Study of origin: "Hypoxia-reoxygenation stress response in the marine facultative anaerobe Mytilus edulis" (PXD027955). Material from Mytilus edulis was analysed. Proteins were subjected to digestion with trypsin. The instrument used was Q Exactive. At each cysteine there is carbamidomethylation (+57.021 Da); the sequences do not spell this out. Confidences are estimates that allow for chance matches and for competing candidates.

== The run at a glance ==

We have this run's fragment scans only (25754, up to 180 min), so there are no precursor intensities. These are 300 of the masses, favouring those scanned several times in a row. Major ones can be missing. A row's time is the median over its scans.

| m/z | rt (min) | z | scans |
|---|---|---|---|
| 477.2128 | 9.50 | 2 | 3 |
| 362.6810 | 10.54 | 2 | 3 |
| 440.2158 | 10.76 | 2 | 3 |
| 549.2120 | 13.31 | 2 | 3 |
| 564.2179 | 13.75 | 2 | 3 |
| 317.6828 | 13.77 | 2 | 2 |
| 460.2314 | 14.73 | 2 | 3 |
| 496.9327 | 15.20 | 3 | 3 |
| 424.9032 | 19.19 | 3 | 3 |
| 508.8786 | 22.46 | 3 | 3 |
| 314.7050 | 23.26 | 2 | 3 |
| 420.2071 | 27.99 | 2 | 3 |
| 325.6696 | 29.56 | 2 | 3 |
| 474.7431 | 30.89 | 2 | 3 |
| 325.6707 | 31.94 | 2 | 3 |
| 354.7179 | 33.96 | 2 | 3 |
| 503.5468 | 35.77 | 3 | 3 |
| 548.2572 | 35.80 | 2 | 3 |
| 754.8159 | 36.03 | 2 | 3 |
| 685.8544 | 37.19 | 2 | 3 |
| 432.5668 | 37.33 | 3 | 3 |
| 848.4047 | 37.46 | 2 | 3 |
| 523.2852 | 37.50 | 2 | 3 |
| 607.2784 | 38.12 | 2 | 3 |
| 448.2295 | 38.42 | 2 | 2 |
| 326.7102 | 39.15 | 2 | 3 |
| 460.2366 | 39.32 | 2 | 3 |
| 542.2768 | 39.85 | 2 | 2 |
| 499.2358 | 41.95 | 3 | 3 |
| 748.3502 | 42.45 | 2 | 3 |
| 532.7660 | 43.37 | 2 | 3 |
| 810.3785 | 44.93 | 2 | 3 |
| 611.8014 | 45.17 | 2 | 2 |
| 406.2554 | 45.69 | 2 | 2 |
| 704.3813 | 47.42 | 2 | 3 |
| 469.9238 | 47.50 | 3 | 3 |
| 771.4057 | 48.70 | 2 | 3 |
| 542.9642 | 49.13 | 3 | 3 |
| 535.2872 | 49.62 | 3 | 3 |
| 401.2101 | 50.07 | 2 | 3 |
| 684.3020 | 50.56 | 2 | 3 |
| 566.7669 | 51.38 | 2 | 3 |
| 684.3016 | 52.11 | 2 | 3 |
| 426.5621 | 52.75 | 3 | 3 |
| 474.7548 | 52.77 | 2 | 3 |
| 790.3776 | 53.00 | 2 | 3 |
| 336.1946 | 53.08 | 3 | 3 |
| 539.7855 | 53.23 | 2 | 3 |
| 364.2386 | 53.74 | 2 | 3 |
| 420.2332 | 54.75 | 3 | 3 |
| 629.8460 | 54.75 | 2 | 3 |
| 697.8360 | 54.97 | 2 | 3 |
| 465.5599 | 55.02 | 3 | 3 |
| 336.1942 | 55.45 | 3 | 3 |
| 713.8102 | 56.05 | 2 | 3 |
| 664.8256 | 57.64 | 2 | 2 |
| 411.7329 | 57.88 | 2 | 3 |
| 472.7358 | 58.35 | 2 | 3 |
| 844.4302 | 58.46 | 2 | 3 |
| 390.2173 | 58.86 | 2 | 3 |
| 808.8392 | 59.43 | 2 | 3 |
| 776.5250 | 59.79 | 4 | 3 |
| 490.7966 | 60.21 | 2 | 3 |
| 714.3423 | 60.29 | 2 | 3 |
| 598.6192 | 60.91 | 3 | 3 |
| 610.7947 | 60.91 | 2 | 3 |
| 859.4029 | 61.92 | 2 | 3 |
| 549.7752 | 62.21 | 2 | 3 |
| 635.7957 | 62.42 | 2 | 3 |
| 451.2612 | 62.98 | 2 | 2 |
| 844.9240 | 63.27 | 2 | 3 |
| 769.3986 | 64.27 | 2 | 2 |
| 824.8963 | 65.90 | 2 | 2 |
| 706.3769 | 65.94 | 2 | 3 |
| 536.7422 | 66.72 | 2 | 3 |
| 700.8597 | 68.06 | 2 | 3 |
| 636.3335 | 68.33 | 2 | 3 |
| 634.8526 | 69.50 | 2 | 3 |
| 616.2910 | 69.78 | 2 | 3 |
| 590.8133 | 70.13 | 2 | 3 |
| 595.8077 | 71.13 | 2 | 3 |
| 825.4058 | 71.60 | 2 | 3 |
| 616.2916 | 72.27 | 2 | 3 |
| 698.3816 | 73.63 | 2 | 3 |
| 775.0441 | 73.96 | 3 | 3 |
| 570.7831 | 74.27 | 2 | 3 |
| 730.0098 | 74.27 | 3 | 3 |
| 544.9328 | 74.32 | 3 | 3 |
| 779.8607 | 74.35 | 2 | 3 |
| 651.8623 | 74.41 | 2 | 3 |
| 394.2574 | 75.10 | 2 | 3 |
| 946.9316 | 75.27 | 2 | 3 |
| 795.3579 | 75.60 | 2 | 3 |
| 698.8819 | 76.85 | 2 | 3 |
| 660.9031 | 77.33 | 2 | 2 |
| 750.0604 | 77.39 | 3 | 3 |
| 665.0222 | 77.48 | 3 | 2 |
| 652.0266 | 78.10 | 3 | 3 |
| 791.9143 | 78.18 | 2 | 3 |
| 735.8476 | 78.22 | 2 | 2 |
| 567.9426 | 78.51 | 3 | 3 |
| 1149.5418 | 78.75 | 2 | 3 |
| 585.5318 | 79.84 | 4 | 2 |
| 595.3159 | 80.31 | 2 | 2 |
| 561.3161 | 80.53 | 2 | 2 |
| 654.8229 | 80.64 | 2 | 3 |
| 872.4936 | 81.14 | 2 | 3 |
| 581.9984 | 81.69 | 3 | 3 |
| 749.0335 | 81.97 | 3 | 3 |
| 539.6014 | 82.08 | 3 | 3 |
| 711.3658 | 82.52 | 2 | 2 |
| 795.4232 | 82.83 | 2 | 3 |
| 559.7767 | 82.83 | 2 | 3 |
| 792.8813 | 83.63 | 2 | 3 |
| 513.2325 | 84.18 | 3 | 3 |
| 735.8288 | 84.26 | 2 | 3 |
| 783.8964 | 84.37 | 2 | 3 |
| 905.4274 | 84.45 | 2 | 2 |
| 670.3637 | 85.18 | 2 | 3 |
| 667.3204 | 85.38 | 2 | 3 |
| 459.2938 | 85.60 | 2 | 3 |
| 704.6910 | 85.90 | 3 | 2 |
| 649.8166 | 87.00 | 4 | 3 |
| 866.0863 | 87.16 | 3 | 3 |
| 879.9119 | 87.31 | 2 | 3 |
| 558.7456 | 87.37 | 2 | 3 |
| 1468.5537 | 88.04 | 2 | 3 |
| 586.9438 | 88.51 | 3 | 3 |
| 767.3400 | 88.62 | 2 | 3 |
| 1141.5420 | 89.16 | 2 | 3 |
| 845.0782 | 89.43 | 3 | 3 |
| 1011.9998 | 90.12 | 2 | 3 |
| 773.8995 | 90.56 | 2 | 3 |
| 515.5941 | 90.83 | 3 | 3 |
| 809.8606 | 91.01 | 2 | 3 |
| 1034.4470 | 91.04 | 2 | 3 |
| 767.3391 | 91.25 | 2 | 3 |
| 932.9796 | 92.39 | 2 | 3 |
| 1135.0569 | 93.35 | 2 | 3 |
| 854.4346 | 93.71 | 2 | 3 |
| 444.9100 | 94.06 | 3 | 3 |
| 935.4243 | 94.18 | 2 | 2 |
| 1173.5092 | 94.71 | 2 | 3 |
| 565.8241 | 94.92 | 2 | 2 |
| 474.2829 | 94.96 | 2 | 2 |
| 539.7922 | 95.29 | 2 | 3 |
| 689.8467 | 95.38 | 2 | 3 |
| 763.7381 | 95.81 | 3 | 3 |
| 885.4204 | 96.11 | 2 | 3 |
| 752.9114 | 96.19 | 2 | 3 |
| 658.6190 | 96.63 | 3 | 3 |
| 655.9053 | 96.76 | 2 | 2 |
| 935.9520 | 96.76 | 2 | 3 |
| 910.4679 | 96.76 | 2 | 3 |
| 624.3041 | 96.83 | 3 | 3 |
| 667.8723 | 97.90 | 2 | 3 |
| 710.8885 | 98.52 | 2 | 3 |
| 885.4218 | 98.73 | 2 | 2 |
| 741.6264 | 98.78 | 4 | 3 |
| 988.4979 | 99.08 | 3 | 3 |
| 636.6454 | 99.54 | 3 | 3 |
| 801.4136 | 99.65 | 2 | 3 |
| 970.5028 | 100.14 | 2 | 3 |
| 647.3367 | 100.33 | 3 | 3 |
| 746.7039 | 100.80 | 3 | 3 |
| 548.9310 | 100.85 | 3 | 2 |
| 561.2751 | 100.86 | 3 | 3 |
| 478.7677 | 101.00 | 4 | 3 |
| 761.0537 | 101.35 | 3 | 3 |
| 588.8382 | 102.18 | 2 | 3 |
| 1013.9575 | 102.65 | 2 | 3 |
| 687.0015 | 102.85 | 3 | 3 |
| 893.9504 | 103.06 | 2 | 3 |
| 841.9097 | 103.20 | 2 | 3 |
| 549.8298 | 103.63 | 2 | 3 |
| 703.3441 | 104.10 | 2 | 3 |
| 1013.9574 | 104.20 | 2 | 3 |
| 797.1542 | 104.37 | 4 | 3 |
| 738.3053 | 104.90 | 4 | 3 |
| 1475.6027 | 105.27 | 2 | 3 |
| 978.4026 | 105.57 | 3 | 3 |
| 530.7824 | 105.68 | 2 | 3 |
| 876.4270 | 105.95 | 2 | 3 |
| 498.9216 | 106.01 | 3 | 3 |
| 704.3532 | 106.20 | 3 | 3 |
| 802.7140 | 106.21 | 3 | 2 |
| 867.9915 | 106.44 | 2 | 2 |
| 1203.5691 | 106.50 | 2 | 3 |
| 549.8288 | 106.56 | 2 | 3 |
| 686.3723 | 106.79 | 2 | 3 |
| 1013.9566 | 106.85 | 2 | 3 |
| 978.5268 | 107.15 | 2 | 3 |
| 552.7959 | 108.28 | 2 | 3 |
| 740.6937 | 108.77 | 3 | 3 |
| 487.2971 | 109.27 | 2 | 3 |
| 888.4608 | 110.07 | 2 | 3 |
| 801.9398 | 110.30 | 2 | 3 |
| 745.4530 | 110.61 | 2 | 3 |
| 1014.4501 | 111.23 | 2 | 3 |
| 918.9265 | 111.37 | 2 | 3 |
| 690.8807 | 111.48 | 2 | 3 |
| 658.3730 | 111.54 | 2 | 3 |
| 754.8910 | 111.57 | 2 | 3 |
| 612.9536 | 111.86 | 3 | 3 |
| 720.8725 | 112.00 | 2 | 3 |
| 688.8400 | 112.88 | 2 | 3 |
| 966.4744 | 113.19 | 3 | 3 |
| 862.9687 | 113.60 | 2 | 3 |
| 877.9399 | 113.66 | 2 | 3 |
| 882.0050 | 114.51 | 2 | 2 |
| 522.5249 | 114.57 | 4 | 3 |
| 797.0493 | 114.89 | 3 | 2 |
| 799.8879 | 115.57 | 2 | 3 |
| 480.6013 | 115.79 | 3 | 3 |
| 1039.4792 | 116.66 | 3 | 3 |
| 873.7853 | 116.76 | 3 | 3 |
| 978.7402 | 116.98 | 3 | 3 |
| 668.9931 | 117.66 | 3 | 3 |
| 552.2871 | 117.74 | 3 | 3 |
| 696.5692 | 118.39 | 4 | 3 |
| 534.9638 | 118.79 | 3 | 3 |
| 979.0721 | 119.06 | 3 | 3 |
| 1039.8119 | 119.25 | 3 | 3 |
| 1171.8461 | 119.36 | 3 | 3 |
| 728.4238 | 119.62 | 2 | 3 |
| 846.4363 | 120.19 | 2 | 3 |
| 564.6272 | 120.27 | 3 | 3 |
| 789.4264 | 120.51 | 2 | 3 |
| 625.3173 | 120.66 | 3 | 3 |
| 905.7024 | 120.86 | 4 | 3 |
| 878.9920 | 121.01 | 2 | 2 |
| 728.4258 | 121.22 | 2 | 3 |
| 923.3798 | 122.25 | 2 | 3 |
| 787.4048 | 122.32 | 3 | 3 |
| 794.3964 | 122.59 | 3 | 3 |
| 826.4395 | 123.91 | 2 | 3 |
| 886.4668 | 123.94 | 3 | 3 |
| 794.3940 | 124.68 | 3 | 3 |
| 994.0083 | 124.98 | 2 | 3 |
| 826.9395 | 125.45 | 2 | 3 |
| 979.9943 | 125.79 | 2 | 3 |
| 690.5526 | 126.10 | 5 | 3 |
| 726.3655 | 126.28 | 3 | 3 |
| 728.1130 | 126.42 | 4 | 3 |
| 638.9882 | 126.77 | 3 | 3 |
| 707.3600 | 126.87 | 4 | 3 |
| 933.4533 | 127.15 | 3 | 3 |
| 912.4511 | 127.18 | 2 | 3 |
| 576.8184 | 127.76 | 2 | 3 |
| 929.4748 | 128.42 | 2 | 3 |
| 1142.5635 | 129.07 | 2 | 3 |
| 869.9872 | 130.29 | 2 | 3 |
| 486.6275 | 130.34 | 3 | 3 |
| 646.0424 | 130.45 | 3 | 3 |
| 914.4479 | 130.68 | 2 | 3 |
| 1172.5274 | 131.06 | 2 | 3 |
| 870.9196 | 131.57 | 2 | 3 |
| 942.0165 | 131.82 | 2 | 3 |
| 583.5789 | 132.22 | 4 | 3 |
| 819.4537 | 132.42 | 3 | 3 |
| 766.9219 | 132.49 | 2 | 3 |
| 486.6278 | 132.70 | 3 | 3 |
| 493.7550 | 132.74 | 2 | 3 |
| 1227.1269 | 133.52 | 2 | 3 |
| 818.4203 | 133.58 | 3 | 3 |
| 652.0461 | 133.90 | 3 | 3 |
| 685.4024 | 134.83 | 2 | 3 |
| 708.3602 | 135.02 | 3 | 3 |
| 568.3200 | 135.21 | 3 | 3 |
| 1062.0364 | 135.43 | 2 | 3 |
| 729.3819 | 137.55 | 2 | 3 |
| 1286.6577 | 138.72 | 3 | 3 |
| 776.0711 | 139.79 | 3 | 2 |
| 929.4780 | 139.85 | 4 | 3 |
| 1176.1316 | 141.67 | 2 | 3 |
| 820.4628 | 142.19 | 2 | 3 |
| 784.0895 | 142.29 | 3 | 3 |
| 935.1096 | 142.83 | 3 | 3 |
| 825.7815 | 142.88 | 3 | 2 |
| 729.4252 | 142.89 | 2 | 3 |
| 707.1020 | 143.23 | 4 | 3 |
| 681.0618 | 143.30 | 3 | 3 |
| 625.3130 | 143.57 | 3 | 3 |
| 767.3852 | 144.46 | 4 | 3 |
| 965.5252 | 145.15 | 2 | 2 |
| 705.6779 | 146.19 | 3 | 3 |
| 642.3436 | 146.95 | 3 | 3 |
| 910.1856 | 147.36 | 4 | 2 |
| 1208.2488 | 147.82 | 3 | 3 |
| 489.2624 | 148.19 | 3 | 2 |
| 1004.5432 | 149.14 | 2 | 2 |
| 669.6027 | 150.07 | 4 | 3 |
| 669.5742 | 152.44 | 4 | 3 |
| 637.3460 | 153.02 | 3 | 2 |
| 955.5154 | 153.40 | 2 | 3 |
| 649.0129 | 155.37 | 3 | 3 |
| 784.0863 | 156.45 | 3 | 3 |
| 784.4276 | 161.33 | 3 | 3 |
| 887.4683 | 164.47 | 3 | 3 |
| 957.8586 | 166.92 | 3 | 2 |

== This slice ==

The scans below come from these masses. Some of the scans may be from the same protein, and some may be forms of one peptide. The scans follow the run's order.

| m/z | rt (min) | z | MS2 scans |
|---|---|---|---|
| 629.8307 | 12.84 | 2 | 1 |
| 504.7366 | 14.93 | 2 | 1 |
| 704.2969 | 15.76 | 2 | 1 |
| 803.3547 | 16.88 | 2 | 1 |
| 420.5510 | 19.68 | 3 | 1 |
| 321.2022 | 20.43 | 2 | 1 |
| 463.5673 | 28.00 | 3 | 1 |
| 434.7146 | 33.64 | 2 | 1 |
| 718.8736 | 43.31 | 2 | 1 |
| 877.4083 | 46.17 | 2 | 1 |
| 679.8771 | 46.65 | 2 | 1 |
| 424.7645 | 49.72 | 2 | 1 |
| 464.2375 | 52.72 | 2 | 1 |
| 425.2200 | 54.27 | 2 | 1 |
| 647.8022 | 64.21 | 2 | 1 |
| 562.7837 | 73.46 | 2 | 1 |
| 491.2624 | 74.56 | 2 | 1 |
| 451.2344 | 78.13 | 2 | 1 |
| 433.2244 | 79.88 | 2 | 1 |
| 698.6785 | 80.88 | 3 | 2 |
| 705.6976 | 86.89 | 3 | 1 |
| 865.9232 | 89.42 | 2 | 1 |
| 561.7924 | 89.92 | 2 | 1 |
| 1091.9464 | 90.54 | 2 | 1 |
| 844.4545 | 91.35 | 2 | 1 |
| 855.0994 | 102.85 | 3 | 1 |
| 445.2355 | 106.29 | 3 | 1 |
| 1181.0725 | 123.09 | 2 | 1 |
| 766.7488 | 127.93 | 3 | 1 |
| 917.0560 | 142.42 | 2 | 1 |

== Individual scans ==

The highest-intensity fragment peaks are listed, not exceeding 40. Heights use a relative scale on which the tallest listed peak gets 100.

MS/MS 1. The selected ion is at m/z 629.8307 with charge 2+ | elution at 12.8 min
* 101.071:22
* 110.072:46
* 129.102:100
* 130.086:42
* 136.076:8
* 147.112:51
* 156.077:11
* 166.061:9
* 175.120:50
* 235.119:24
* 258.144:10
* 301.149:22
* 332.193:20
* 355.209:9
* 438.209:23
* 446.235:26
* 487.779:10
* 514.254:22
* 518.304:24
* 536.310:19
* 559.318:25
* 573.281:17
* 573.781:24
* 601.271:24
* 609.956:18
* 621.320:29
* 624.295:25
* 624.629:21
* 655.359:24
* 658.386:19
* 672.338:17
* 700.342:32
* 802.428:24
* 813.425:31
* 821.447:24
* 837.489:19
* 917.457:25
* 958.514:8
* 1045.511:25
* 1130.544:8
Leading candidate: KGDHYVLNGQK - 99%
From: Medium-chain specific acyl-CoA dehydrogenase, mitochondrial (MEDL_58753, A0A8S3UN61)
Annotation: Q immonium 101.071, H immonium 110.072, y1-H2O 129.102, y1-NH3 130.086, Y immonium 136.076, y1 147.112, y2-NH3 258.144, b3 301.149, y3 332.193, b4 438.209, y4 446.235, y5 559.318, a5 573.281, b5 601.271, precursor-NH3 2+ 621.320, y6 658.386, b6 700.342, b7 813.425, y7 821.447, y8 958.514, y10 1130.544

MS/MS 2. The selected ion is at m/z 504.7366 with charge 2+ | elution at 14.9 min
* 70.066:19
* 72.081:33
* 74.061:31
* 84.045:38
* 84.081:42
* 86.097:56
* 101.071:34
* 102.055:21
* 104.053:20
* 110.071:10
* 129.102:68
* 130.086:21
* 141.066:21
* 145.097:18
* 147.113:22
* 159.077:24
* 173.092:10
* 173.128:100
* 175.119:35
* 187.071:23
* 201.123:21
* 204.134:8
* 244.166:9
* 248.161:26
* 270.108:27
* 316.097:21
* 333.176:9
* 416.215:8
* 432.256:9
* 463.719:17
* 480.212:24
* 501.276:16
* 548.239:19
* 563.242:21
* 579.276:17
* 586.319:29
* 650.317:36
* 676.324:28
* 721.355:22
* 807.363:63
Leading candidate: ADTAAVM[Oxidation]EGK - 99%
From: Cytidyltransferase-like domain-containing protein (MEDL_62362, A0A8S3V942)
Annotation: V immonium 72.081, T immonium 74.061, E-H2O immonium 84.045, K-NH3 immonium 84.081, E immonium 102.055, M immonium 104.053, y1-H2O 129.102, y1-NH3 130.086, y1 147.113, a2 159.077, b2 187.071, y2 204.134, b3-H2O 270.108, y3 333.176, y4-CH4SO 416.215, y4 480.212, y5 579.276, y6-CH4SO 586.319, y6 650.317, y7 721.355

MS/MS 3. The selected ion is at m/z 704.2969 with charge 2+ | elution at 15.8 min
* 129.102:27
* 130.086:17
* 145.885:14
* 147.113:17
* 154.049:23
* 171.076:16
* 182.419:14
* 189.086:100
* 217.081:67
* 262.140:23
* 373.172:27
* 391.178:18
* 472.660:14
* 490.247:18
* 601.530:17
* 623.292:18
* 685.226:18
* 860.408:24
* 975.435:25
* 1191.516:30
Leading candidate: SESEDNQQVEDK - 99%
From: Nitric oxide synthase 1 (MEDL_64768, A0A8S3VI22)
Annotation: y1-H2O 129.102, y1-NH3 130.086, y1 147.113, a2 189.086, b2 217.081, y2 262.140, y3-H2O 373.172, y3 391.178, y4 490.247, y7 860.408, y8 975.435, y10 1191.516

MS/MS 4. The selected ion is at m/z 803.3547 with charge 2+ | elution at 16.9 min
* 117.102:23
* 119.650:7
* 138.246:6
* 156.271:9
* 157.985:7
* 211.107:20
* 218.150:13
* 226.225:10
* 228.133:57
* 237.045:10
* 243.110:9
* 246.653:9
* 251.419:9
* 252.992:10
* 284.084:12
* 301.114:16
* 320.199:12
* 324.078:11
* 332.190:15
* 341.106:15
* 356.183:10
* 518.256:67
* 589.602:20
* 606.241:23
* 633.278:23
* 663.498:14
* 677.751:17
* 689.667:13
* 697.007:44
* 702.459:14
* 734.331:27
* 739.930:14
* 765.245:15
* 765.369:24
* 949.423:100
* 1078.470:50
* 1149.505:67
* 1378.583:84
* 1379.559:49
Leading candidate: VQNDAESQTDGENAK - 99%
From: Nitric oxide synthase 1 (MEDL_64768, A0A8S3VI22)
Annotation: b2-NH3 211.107, y2 218.150, b2 228.133, QN internal 243.110, NDA internal 301.114, y3 332.190, y5 518.256, y6 633.278, y7 734.331, y9 949.423, y10 1078.470, y11 1149.505, y13 1378.583

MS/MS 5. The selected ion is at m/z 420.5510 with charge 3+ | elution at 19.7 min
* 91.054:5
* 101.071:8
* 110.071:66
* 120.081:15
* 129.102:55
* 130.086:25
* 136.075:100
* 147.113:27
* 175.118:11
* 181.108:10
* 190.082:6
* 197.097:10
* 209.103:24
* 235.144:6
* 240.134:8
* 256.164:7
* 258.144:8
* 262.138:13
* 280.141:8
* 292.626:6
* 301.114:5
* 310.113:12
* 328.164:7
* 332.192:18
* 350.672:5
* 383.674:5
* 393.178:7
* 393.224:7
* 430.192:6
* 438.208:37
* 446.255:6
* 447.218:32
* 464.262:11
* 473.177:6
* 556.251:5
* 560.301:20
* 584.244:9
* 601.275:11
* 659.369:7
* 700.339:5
Compared with scan 1, this peptide measures about 0.98 Da heavier. Shared peaks include scan 1's b4, b5, b6, y1 and y3. Moved by the same mass: that scan's y4 to 447.218, y5 to 560.301, y6 to 659.369.
Leading candidate: KGDHYVLN[Deamidated]GQK - 98%
From: Medium-chain specific acyl-CoA dehydrogenase, mitochondrial (MEDL_58753, A0A8S3UN61)
Annotation: Q immonium 101.071, H immonium 110.071, y1-H2O 129.102, y1-NH3 130.086, Y immonium 136.075, y1 147.113, y2-NH3 258.144, b5-NH3 2+ 292.626, N[Deamidated]GQ internal 301.114, GDH internal 310.113, y3 332.192, b6 2+ 350.672, y4-NH3 430.192, b4 438.208, y4 447.218, GDHY internal 473.177, y5 560.301, b5-NH3 584.244, b5 601.275, y6 659.369, b6 700.339

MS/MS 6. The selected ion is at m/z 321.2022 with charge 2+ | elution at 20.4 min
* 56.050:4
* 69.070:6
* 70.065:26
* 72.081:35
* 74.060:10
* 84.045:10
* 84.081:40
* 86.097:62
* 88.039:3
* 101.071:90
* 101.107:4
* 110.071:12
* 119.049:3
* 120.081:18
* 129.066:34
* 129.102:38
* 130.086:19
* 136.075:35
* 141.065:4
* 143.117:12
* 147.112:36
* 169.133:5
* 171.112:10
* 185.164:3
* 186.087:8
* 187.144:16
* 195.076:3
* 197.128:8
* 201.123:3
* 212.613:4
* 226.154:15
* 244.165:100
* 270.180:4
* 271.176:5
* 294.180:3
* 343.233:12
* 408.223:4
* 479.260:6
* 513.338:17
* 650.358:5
Leading candidate: GAGLVPK - 95%
From: Coronin (MEDL_4686, A0A8S3Q202)
Annotation: P immonium 70.065, V immonium 72.081, K-NH3 immonium 84.081, L/I immonium 86.097, a2 101.071, K immonium 101.107, b2 129.066, y1-H2O 129.102, y1-NH3 130.086, GL-CO internal 143.117, y1 147.112, VP-CO internal 169.133, GL internal 171.112, b3 186.087, VP internal 197.128, y2-H2O 226.154, y2 244.165, GLV internal 270.180, y3 343.233, y5 513.338

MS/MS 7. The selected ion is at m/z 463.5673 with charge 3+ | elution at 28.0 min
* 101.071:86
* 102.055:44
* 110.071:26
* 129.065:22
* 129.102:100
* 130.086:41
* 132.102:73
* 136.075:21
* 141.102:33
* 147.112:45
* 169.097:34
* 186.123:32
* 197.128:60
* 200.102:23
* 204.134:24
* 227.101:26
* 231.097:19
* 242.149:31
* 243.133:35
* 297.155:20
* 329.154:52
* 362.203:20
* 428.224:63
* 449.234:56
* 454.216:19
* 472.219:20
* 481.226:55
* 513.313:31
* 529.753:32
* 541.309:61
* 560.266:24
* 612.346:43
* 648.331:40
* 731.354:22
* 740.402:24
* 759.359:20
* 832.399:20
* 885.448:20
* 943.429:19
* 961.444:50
Leading candidate: KDKTEETEPAQI - 90%
From: Choline transporter-like protein (MEDL_39731, A0A8S3TC62)
Annotation: Q immonium 101.071, E immonium 102.055, y1 132.102, b2-NH3 227.101, y2-H2O 242.149, y2-NH3 243.133, PAQ internal 297.155, b8-H2O 2+ 472.219, b8 2+ 481.226, b9 2+ 529.753, b6 731.354, b7 832.399, b8-H2O 943.429, b8 961.444

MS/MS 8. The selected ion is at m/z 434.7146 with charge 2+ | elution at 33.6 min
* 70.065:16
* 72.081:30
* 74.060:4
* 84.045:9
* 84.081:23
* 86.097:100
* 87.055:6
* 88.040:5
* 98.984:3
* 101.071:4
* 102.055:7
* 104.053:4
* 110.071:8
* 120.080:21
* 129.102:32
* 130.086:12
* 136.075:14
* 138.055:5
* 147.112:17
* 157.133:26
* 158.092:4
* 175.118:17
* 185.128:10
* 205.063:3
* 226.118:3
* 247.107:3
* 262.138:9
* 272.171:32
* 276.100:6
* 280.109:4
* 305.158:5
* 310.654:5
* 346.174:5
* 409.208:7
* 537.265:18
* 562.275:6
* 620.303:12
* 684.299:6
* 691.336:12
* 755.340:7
Leading candidate: LAM[Oxidation]GAFDK - 99%
From: Medium-chain specific acyl-CoA dehydrogenase, mitochondrial (MEDL_58753, A0A8S3UN61)
Annotation: K-NH3 immonium 84.081, L/I immonium 86.097, D immonium 88.040, M immonium 104.053, F immonium 120.080, y1-H2O 129.102, y1-NH3 130.086, y1 147.112, a2 157.133, b2 185.128, M[Oxidation]G internal 205.063, y2 262.138, AM[Oxidation]G internal 276.100, y3 409.208, y5 537.265, y6-CH4SO 620.303, y6 684.299, y7-CH4SO 691.336, y7 755.340

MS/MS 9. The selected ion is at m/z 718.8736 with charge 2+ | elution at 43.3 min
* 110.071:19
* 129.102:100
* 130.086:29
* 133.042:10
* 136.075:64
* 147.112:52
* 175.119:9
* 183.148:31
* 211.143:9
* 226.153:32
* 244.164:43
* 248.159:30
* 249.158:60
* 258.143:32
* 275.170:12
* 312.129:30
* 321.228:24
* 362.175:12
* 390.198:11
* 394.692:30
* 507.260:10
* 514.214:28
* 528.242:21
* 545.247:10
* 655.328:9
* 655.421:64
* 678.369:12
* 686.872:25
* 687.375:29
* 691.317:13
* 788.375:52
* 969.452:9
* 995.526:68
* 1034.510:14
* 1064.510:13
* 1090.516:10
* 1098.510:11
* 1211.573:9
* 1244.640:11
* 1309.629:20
Leading candidate: KPLETTM[Oxidation]LCVTK - 99%
From: Choline transporter-like protein (MEDL_39731, A0A8S3TC62)
Annotation: y1-H2O 129.102, y1-NH3 130.086, C(cam) immonium 133.042, y1 147.112, b2 226.153, y2 248.159, b3-H2O 321.228, y4 507.260, precursor-CH4SO 2+ 686.872, precursor-CH4SO 2+ isotope 687.375, y9-CH4SO 1034.510, b9 1090.516, y9 1098.510, y11-CH4SO 1244.640

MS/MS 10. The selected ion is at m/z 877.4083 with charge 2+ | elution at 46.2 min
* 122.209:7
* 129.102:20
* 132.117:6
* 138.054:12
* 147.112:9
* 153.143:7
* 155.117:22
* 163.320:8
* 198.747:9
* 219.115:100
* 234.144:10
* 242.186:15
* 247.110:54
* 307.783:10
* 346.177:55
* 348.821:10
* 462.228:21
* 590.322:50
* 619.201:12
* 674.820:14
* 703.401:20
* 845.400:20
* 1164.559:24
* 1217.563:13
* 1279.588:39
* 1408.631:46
Leading candidate: M[Oxidation]VVEDCTEALKNNSK - 99%
From: TOM70 (MEDL_47691, A0A8S3TN41)
Annotation: y1-H2O 129.102, y1 147.112, a2 219.115, y2 234.144, LK internal 242.186, b2 247.110, b3 346.177, y4 462.228, y5 590.322, y6 703.401, precursor-CH4SO 2+ 845.400, y10 1164.559, y11 1279.588, y12 1408.631

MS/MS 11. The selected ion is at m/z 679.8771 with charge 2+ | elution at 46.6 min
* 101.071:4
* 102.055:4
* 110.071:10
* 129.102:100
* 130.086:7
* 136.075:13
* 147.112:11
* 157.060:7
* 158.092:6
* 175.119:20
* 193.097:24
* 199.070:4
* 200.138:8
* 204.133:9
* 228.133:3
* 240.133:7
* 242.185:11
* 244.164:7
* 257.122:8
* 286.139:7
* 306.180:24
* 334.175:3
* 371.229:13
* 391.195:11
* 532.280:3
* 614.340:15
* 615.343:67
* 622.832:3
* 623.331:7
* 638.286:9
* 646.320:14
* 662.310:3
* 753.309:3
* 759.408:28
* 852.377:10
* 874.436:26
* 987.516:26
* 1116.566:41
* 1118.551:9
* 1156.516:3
Leading candidate: LKELDINTQQR at M+1 - 99%
From: mitogen-activated protein kinase kinase (MEDL_66956, A0A8S3VCR2)
Annotation: Q immonium 101.071, E immonium 102.055, y1-NH3 158.092, y1 175.119, b2 242.185, b3 371.229, y4 532.280, y10 2+ 622.832, y10 2+ isotope 623.331, y5 646.320, y6 759.408, y7 874.436, y8 987.516, y9 1116.566

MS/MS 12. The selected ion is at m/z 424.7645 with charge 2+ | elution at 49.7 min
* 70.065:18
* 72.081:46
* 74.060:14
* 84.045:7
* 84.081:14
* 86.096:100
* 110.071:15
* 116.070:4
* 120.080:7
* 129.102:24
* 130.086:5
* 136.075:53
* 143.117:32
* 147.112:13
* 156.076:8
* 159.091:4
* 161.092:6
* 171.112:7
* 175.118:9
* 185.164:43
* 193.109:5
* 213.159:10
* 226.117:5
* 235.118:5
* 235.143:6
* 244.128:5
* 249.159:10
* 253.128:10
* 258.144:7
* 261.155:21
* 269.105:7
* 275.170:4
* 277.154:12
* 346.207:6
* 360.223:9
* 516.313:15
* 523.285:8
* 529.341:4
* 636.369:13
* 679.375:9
Leading candidate: VILYVNK - 99%
From: Transmembrane 9 superfamily member (MEDL_6781, A0A8S3QA49)
Annotation: V immonium 72.081, K-NH3 immonium 84.081, L/I immonium 86.096, y1-H2O 129.102, y1-NH3 130.086, Y immonium 136.075, y1 147.112, a2 185.164, b2 213.159, y2-NH3 244.128, LY-CO internal 249.159, y2 261.155, LY internal 277.154, y3 360.223, y4 523.285, y5 636.369

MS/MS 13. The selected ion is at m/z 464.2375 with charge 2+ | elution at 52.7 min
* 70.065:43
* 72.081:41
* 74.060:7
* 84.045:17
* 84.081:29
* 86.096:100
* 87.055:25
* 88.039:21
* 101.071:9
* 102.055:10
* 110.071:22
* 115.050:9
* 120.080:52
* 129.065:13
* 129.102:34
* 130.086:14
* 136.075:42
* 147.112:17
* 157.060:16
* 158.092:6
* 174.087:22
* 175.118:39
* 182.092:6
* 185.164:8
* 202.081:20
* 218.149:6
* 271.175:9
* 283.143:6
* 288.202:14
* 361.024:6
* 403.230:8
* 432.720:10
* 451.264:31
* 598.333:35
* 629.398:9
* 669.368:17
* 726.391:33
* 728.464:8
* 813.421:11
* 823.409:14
Leading candidate: NSGAFYIR - 99%
From: GNPAT (MEDL_4526, A0A8S3Q2U0)
Annotation: L/I immonium 86.096, a1 87.055, GA-CO internal 101.071, F immonium 120.080, GA internal 129.065, Y immonium 136.075, y1-NH3 158.092, a2 174.087, y1 175.118, b2 202.081, y2-NH3 271.175, y2 288.202, y3 451.264, y4 598.333, y5 669.368, y6 726.391, y7 813.421

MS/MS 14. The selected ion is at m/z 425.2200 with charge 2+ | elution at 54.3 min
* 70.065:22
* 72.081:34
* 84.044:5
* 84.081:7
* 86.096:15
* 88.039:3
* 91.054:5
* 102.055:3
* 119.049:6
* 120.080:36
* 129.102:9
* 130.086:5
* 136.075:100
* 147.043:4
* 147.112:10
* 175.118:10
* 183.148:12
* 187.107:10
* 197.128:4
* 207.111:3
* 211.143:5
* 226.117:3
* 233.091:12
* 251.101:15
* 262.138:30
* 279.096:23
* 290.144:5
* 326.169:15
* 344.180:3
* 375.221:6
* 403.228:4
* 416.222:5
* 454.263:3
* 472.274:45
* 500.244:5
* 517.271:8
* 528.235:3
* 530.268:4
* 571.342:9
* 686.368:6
Leading candidate: YDVPIDK - 99%
From: Choline transporter-like protein (MEDL_39731, A0A8S3TC62)
Annotation: P immonium 70.065, V immonium 72.081, K-NH3 immonium 84.081, L/I immonium 86.096, D immonium 88.039, y1-H2O 129.102, y1-NH3 130.086, Y immonium 136.075, y1 147.112, PI-CO internal 183.148, VP internal 197.128, PI internal 211.143, a2 251.101, y2 262.138, b2 279.096, PID internal 326.169, y3 375.221, y4-H2O 454.263, y4 472.274, y5 571.342, y6 686.368

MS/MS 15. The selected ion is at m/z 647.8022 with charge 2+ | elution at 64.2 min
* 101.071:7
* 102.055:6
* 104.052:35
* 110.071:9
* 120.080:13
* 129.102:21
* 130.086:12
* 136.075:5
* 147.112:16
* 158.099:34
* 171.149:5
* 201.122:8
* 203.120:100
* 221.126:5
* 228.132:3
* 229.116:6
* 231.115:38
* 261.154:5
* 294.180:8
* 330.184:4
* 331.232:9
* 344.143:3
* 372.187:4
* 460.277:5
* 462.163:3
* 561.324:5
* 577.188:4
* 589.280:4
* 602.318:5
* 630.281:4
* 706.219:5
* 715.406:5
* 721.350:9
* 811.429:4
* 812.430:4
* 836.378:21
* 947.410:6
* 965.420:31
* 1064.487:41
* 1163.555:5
Leading candidate: MVVEDCTEALK - 99%
From: TOM70 (MEDL_47691, A0A8S3TN41)
Annotation: E immonium 102.055, M immonium 104.052, y1-H2O 129.102, y1-NH3 130.086, y1 147.112, VE-CO internal 201.122, a2 203.120, VE internal 229.116, b2 231.115, b3 330.184, y3 331.232, VED internal 344.143, y4 460.277, CTEA internal 462.163, y5 561.324, y6 721.350, y7 836.378, y8-H2O 947.410, y8 965.420, y9 1064.487, y10 1163.555

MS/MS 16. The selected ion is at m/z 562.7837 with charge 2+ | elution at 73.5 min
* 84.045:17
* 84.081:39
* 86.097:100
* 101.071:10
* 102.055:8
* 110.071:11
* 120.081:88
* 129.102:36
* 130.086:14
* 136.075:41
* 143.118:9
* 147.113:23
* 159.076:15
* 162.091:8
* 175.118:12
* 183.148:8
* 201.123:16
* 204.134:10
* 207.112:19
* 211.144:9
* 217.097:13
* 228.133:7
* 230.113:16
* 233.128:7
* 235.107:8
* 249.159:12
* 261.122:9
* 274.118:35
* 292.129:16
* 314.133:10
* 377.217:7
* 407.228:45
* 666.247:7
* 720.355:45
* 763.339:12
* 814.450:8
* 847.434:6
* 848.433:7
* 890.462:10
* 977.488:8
Leading candidate: FSGLPTDPYK - 99%
From: ADP-ribosyl cyclase/cyclic ADP-ribose hydrolase (MEDL_7512, A0A8S3QEN3)
Annotation: K-NH3 immonium 84.081, L/I immonium 86.097, F immonium 120.081, y1-H2O 129.102, y1-NH3 130.086, Y immonium 136.075, y1 147.113, LP-CO internal 183.148, a2 207.112, LP internal 211.144, b2-H2O 217.097, PY-CO internal 233.128, b2 235.107, PY internal 261.122, b3-H2O 274.118, b3 292.129, PTD internal 314.133, y3 407.228, y6 720.355, y8 890.462, y9 977.488

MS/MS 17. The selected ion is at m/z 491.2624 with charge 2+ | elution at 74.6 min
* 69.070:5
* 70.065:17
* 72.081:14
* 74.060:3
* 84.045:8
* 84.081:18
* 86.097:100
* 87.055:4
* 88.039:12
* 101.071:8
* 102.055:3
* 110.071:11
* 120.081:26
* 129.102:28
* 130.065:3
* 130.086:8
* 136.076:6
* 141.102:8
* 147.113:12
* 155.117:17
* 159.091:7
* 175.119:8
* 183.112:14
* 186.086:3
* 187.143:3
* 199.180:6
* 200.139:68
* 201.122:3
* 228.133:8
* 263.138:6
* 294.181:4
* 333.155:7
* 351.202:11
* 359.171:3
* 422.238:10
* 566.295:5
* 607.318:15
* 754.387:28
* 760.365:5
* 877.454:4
Leading candidate: NIFGQAGFK - 99%
From: DNAJA3 (MEDL_4675, A0A8S3PYN7)
Annotation: Q-NH3 immonium 84.045, K-NH3 immonium 84.081, L/I immonium 86.097, a1 87.055, Q immonium 101.071, F immonium 120.081, y1-H2O 129.102, y1-NH3 130.086, y1 147.113, GQ internal 186.086, a2 200.139, b2 228.133, y2 294.181, FGQ internal 333.155, y3 351.202, y4 422.238, y6 607.318, y7 754.387

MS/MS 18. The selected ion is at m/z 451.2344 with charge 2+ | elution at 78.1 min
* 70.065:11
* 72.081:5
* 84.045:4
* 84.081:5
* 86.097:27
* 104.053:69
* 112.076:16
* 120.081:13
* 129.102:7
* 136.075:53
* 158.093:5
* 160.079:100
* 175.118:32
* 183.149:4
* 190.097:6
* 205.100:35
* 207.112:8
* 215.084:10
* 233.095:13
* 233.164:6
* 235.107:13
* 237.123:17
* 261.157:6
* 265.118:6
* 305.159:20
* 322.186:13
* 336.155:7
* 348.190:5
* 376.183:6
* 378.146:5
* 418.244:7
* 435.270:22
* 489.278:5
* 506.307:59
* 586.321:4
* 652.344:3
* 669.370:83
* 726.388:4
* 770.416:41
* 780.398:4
Leading candidate: MTTVFFR - 95%
From: Uncharacterized protein (MEDL_19660, A0A8S3R7P4)
Annotation: V immonium 72.081, M immonium 104.053, F immonium 120.081, y1-NH3 158.093, y1 175.118, a2 205.100, b2-H2O 215.084, b2 233.095, y2-NH3 305.159, y2 322.186, TVF internal 348.190, y5-NH3 652.344, y5 669.370, y6 770.416

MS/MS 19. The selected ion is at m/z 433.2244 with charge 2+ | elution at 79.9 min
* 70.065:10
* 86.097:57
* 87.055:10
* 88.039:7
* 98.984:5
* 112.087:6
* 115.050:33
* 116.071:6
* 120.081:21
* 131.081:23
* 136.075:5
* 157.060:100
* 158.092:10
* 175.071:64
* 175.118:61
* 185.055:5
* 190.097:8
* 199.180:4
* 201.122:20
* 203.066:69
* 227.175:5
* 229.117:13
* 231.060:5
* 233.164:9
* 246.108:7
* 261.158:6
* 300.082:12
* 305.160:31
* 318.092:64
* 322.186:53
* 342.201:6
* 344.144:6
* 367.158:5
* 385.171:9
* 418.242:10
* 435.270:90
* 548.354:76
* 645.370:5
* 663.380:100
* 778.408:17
Leading candidate: SDDLLFR - 99%
From: Choline transporter-like protein (MEDL_39731, A0A8S3TC62)
Annotation: L/I immonium 86.097, D immonium 88.039, R-NH3 immonium 112.087, F immonium 120.081, y1-NH3 158.092, a2 175.071, y1 175.118, b2-H2O 185.055, LL-CO internal 199.180, DL-CO internal 201.122, b2 203.066, LL internal 227.175, DL internal 229.117, DD internal 231.060, LF-CO internal 233.164, LF internal 261.158, b3-H2O 300.082, y2-NH3 305.160, b3 318.092, y2 322.186, DLL internal 342.201, DDL internal 344.144, y3-NH3 418.242, y3 435.270, y4 548.354, y5-H2O 645.370, y5 663.380, y6 778.408

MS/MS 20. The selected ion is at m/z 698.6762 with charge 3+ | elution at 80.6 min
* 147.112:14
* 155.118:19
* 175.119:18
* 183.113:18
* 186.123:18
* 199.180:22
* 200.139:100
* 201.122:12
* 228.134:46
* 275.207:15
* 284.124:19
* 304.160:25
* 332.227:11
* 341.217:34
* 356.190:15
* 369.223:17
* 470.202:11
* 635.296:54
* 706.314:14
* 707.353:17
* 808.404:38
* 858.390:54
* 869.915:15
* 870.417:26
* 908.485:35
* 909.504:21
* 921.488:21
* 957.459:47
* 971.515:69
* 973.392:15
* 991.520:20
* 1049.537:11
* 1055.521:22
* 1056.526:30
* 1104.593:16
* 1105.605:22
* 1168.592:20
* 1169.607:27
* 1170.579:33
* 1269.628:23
Leading candidate: NLQPGEWGYQITSTEDKK - 99%
From: TGM1 (MEDL_25319, A0A8S3RWN7)
Annotation: y1 147.112, a2 200.139, b2 228.134, y2 275.207, PGE internal 284.124, b3 356.190, PGEW internal 470.202, y6 707.353, y7 808.404, y15 2+ 869.915, y15 2+ isotope 870.417, y8 921.488, y9 1049.537, y11 1269.628

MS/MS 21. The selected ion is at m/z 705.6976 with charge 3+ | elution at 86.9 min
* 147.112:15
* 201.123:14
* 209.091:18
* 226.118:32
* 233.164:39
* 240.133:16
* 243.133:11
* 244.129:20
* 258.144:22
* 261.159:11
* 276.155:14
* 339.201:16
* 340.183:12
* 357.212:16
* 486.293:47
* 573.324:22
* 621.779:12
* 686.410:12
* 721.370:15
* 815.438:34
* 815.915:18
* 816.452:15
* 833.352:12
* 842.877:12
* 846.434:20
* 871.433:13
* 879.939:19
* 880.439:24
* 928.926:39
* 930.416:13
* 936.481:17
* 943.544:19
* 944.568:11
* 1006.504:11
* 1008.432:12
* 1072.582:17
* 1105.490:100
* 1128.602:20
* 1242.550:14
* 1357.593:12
Leading candidate: DKLESQNDLEKELSPLEK - 99%
From: TOM70 (MEDL_47691, A0A8S3TN41)
Annotation: y1 147.112, LS internal 201.123, b2-H2O 226.118, LE internal 243.133, b2 244.129, y2-H2O 258.144, y2 276.155, b3-H2O 339.201, b3-NH3 340.183, b3 357.212, y4 486.293, y5 573.324, y6 686.410, y15-NH3 2+ 871.433, y15 2+ 879.939, y15 2+ isotope 880.439, b8 930.416, y16 2+ 936.481, y8 943.544, y9 1072.582

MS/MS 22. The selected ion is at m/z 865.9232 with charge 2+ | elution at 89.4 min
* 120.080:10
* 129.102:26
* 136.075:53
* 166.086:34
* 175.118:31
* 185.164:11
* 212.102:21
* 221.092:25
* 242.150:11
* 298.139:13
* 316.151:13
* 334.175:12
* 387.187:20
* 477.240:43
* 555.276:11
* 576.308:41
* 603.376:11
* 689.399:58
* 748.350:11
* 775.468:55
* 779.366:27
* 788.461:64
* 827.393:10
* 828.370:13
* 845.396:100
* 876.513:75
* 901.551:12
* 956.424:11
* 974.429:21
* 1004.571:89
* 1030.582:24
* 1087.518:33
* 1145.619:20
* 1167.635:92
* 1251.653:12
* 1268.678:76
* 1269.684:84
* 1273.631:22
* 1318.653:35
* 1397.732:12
Leading candidate: DSLAASVLEPGAENETK - 90%
From: TGM1 (MEDL_25319, A0A8S3RWN7)
Annotation: y1-H2O 129.102, b3-H2O 298.139, b3 316.151, b4 387.187, y7 748.350, y8-H2O 827.393, y8-NH3 828.370, y8 845.396, y9-H2O 956.424, y9 974.429, y10 1087.518, y12 1273.631

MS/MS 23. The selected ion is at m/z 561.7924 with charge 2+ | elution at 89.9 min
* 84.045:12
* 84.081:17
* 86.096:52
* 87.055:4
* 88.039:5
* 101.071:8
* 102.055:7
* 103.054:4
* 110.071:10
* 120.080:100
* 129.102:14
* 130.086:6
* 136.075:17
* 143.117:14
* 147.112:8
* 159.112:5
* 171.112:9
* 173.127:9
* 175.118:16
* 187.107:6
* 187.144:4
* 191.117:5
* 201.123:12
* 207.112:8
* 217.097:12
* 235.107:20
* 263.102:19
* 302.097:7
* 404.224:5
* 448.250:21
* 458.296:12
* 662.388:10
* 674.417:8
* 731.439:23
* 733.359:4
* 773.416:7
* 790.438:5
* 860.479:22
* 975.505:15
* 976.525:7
Leading candidate: FDEGLLSSVR - 99%
From: ADP-ribosyl cyclase/cyclic ADP-ribose hydrolase (MEDL_7512, A0A8S3QEN3)
Annotation: E-H2O immonium 84.045, L/I immonium 86.096, D immonium 88.039, E immonium 102.055, F immonium 120.080, GL-CO internal 143.117, SV-CO internal 159.112, GL internal 171.112, LS-CO internal 173.127, y1 175.118, SV internal 187.107, LS internal 201.123, a2 235.107, b2 263.102, DEG internal 302.097, y4 448.250, y6 674.417, y7 731.439, y8 860.479, y9 975.505

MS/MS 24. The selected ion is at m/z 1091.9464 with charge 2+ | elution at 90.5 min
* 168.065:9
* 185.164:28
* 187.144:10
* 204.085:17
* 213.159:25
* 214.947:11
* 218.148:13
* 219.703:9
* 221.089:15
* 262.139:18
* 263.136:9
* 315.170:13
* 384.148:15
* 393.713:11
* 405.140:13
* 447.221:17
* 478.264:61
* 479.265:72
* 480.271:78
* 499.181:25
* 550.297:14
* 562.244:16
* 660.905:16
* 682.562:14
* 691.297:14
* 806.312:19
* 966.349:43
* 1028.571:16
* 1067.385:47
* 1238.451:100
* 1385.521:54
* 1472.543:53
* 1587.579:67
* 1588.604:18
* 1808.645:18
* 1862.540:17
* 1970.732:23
Leading candidate: LVYGYDSFGNTCDEDNADK - 99%
From: Choline transporter-like protein (MEDL_39731, A0A8S3TC62)
Annotation: a2 185.164, b2 213.159, YG internal 221.089, y2 262.139, VY internal 263.136, y4 447.221, YGYD internal 499.181, y5 562.244, y7 806.312, y8 966.349, y9 1067.385, y11 1238.451, y12 1385.521, y13 1472.543, y14 1587.579, y17 1970.732

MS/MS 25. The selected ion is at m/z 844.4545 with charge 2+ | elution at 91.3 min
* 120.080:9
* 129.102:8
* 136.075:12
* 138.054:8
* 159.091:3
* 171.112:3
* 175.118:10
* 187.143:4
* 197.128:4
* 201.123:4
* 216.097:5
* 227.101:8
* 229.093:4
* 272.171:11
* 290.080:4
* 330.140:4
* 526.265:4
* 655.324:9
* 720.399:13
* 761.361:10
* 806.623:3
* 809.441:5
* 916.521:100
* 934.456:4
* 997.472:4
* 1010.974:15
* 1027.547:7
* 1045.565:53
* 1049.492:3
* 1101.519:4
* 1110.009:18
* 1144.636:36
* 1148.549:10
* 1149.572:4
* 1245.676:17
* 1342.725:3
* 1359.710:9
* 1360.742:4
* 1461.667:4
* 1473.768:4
Leading candidate: LTNNTVEPVSFTLPR - 99%
From: Coronin (MEDL_4686, A0A8S3Q202)
Annotation: F immonium 120.080, y1 175.118, a2 187.143, b2-H2O 197.128, TV internal 201.123, TN internal 216.097, EP internal 227.101, NN internal 229.093, y2 272.171, TNN internal 330.140, b5-H2O 526.265, y6 720.399, y8 916.521, y9-H2O 1027.547, y9 1045.565, y10 1144.636, y11 1245.676, y12 1359.710, y13 1473.768

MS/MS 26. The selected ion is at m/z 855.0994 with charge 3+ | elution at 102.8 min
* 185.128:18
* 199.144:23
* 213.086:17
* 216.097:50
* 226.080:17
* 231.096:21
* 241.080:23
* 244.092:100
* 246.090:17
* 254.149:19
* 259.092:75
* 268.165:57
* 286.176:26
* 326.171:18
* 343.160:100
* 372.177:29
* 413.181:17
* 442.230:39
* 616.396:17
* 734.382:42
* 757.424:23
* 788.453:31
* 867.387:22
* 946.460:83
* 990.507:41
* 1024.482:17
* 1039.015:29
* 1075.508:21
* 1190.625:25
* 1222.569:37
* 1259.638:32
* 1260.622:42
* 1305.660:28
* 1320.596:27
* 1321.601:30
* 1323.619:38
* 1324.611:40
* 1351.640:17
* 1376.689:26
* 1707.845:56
Leading candidate: EEIIPIAAHHDQTGEYPWEVVK at M+2 - 55%
From: Medium-chain specific acyl-CoA dehydrogenase, mitochondrial (MEDL_58753, A0A8S3UN61), if the peptide is right
Annotation: a2 231.096, b2-H2O 241.080, b2 259.092, b3 372.177, y6 757.424, y18 2+ 1039.015

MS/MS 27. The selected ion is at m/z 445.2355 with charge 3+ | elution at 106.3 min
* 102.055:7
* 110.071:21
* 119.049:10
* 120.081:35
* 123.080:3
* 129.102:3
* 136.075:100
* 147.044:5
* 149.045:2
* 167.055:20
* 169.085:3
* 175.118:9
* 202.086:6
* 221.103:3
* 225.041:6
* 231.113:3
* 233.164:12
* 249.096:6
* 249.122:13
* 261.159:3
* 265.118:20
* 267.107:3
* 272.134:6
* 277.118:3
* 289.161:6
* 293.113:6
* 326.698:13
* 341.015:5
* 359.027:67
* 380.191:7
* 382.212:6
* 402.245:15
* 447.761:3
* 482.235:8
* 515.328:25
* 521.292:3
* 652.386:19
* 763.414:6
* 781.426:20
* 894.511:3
Leading candidate: YEFLEHLLNR - 99%
From: GNPAT (MEDL_4526, A0A8S3Q2U0)
Annotation: E immonium 102.055, H immonium 110.071, F immonium 120.081, Y immonium 136.075, y1 175.118, FL-CO internal 233.164, EH-H2O internal 249.096, EF-CO internal 249.122, FL internal 261.159, a2 265.118, EH internal 267.107, y2-NH3 272.134, EF internal 277.118, y2 289.161, b2 293.113, y5 2+ 326.698, LEH internal 380.191, y6-H2O 2+ 382.212, y3 402.245, y7 2+ 447.761, y4 515.328, y8 2+ 521.292, y5 652.386, y6-H2O 763.414, y6 781.426, y7 894.511

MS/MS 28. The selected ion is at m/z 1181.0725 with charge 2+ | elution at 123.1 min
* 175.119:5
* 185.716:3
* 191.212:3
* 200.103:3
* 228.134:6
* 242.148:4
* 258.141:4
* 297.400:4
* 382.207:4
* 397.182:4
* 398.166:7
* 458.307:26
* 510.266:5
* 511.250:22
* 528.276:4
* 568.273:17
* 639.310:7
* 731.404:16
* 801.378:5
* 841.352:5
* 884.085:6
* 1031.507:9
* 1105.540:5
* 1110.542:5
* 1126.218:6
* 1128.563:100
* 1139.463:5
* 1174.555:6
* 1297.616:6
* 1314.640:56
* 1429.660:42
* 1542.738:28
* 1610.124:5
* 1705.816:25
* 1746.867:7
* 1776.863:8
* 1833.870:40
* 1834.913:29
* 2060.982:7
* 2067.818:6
Leading candidate: QATNLGAYIDWPGNESADAVLR - 99%
From: GNPAT (MEDL_4526, A0A8S3Q2U0)
Annotation: y1 175.119, b2 200.103, NL internal 228.134, LGA internal 242.148, b4-H2O 397.182, b4-NH3 398.166, y4 458.307, b5-H2O 510.266, b5-NH3 511.250, b5 528.276, b6-NH3 568.273, b7-NH3 639.310, y7 731.404, b8-H2O 801.378, y10 1031.507, y11-H2O 1110.542, y11 1128.563, y12-NH3 1297.616, y12 1314.640, y13 1429.660, y14 1542.738, y15 1705.816, y16 1776.863, y17 1833.870, y19 2060.982

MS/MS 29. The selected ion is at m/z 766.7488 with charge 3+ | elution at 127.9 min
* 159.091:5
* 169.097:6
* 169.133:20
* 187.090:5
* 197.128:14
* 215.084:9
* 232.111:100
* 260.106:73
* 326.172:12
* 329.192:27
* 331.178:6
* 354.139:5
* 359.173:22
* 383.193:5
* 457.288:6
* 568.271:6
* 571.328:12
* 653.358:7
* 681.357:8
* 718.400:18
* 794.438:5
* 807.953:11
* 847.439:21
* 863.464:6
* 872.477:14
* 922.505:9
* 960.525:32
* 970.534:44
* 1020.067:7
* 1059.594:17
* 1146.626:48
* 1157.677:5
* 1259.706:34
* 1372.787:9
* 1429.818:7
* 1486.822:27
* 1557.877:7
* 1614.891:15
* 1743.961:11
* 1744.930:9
Leading candidate: CVVPVEGAGGLLSVLEFNKPGR - 99%
From: Coronin (MEDL_4686, A0A8S3Q202)
Annotation: VP-CO internal 169.133, VP internal 197.128, a2 232.111, b2 260.106, PVE internal 326.172, y3 329.192, a3 331.178, b3 359.173, PVEG internal 383.193, y4 457.288, y5 571.328, y6 718.400, y16 2+ 807.953, y7 847.439, y17-H2O 2+ 863.464, y17 2+ 872.477, y8 960.525, y19 2+ 970.534, y20 2+ 1020.067, y9 1059.594, y10 1146.626, y11 1259.706, y12 1372.787, y13 1429.818, y14 1486.822, y15 1557.877, y16 1614.891, y17 1743.961

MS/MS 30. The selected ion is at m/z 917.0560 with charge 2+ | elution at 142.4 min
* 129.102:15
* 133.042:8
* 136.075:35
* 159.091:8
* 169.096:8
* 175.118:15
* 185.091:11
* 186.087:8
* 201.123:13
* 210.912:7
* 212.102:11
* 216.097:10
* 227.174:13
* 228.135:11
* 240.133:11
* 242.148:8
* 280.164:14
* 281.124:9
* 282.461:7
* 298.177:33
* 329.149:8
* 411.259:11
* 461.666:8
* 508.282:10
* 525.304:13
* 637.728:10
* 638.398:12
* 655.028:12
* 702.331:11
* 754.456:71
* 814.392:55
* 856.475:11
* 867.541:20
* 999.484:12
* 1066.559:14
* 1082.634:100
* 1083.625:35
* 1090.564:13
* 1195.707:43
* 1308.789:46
Leading candidate: INPSLLISQLPLLQQR - 90%
From: Nitric oxide synthase 1 (MEDL_64768, A0A8S3VI22)
Annotation: y1 175.118, PS internal 185.091, SL internal 201.123, NP internal 212.102, SQ internal 216.097, LL internal 227.174, b2 228.135, QL internal 242.148, PSL-H2O internal 280.164, PSL internal 298.177, PSLL internal 411.259, b5-NH3 508.282, b5 525.304, b6 638.398, y6 754.456, y7 867.541, y9 1082.634, y10 1195.707, y11 1308.789

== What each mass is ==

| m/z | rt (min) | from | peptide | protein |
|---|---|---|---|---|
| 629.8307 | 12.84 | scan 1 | KGDHYVLNGQK | Medium-chain specific acyl-CoA dehydrogenase, mitochondrial (A0A8S3UN61) |
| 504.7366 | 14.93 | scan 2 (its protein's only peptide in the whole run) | ADTAAVM[Oxidation]EGK | Cytidyltransferase-like domain-containing protein (A0A8S3V942) (rests on one peptide) |
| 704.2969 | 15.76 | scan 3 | SESEDNQQVEDK | Nitric oxide synthase 1 (A0A8S3VI22) |
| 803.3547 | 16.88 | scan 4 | VQNDAESQTDGENAK | Nitric oxide synthase 1 (A0A8S3VI22) |
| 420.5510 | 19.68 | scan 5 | KGDHYVLN[Deamidated]GQK | Medium-chain specific acyl-CoA dehydrogenase, mitochondrial (A0A8S3UN61) |
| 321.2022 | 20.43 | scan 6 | GAGLVPK | Coronin (A0A8S3Q202) |
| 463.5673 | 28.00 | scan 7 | KDKTEETEPAQI | Choline transporter-like protein (A0A8S3TC62) |
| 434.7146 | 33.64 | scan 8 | LAM[Oxidation]GAFDK | Medium-chain specific acyl-CoA dehydrogenase, mitochondrial (A0A8S3UN61) |
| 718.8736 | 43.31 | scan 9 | KPLETTM[Oxidation]LCVTK | Choline transporter-like protein (A0A8S3TC62) |
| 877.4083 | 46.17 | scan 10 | M[Oxidation]VVEDCTEALKNNSK | TOM70 (A0A8S3TN41) |
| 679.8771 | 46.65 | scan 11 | LKELDINTQQR at M+1 | mitogen-activated protein kinase kinase (A0A8S3VCR2) |
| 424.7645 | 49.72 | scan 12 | VILYVNK | Transmembrane 9 superfamily member (A0A8S3QA49) |
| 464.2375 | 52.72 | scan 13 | NSGAFYIR | GNPAT (A0A8S3Q2U0) |
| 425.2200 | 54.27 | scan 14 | YDVPIDK | Choline transporter-like protein (A0A8S3TC62) |
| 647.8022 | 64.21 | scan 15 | MVVEDCTEALK | TOM70 (A0A8S3TN41) |
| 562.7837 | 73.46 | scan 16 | FSGLPTDPYK | ADP-ribosyl cyclase/cyclic ADP-ribose hydrolase (A0A8S3QEN3) |
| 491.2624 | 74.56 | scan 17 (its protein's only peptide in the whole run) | NIFGQAGFK | DNAJA3 (A0A8S3PYN7) (rests on one peptide) |
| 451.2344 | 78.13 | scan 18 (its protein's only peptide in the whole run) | MTTVFFR | Uncharacterized protein (A0A8S3R7P4) (rests on one peptide) |
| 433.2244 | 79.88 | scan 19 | SDDLLFR | Choline transporter-like protein (A0A8S3TC62) |
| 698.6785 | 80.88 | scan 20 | NLQPGEWGYQITSTEDKK | TGM1 (A0A8S3RWN7) |
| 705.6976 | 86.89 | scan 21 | DKLESQNDLEKELSPLEK | TOM70 (A0A8S3TN41) |
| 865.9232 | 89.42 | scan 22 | DSLAASVLEPGAENETK | TGM1 (A0A8S3RWN7) |
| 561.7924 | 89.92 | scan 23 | FDEGLLSSVR | ADP-ribosyl cyclase/cyclic ADP-ribose hydrolase (A0A8S3QEN3) |
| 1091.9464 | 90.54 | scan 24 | LVYGYDSFGNTCDEDNADK | Choline transporter-like protein (A0A8S3TC62) |
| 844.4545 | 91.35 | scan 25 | LTNNTVEPVSFTLPR | Coronin (A0A8S3Q202) |
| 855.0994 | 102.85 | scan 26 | EEIIPIAAHHDQTGEYPWEVVK at M+2 (uncertain) | Medium-chain specific acyl-CoA dehydrogenase, mitochondrial (A0A8S3UN61), if the peptide is right |
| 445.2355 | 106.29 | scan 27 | YEFLEHLLNR | GNPAT (A0A8S3Q2U0) |
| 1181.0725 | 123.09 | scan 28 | QATNLGAYIDWPGNESADAVLR | GNPAT (A0A8S3Q2U0) |
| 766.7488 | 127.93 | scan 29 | CVVPVEGAGGLLSVLEFNKPGR | Coronin (A0A8S3Q202) |
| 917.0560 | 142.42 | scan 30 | INPSLLISQLPLLQQR | Nitric oxide synthase 1 (A0A8S3VI22) |

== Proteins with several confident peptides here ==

- Scans 1, 5 and 8: 2 peptides of Medium-chain specific acyl-CoA dehydrogenase, mitochondrial (MEDL_58753, A0A8S3UN61). These scans cover residues 187-197 and 280-287 of its 394 residues. Scan 26 may belong here too.
- Scans 3, 4 and 30: 3 peptides of Nitric oxide synthase 1 (MEDL_64768, A0A8S3VI22). These scans cover residues 182-196, 840-851 and 1146-1161 of its 1422 residues.
- Scans 6, 25 and 29: 3 peptides of Coronin (MEDL_4686, A0A8S3Q202). These scans cover residues 290-296, 481-502 and 737-751 of its 861 residues.
- Scans 7, 9, 14, 19 and 24: 5 peptides of Choline transporter-like protein (MEDL_39731, A0A8S3TC62). These scans cover residues 61-79, 104-115, 141-147, 166-172 and 643-654 of its 654 residues.
- Scans 10, 15 and 21: 3 peptides of TOM70 (MEDL_47691, A0A8S3TN41). These scans cover residues 17-34 and 92-106 of its 445 residues.
- Scans 13, 27 and 28: 3 peptides of GNPAT (MEDL_4526, A0A8S3Q2U0). These scans cover residues 194-201, 405-426 and 508-517 of its 583 residues.
- Scans 16 and 23: 2 peptides of ADP-ribosyl cyclase/cyclic ADP-ribose hydrolase (MEDL_7512, A0A8S3QEN3). These scans cover residues 19-28 and 659-668 of its 799 residues.
- Scans 20 and 22: 2 peptides of TGM1 (MEDL_25319, A0A8S3RWN7). These scans cover residues 87-104 and 533-549 of its 696 residues.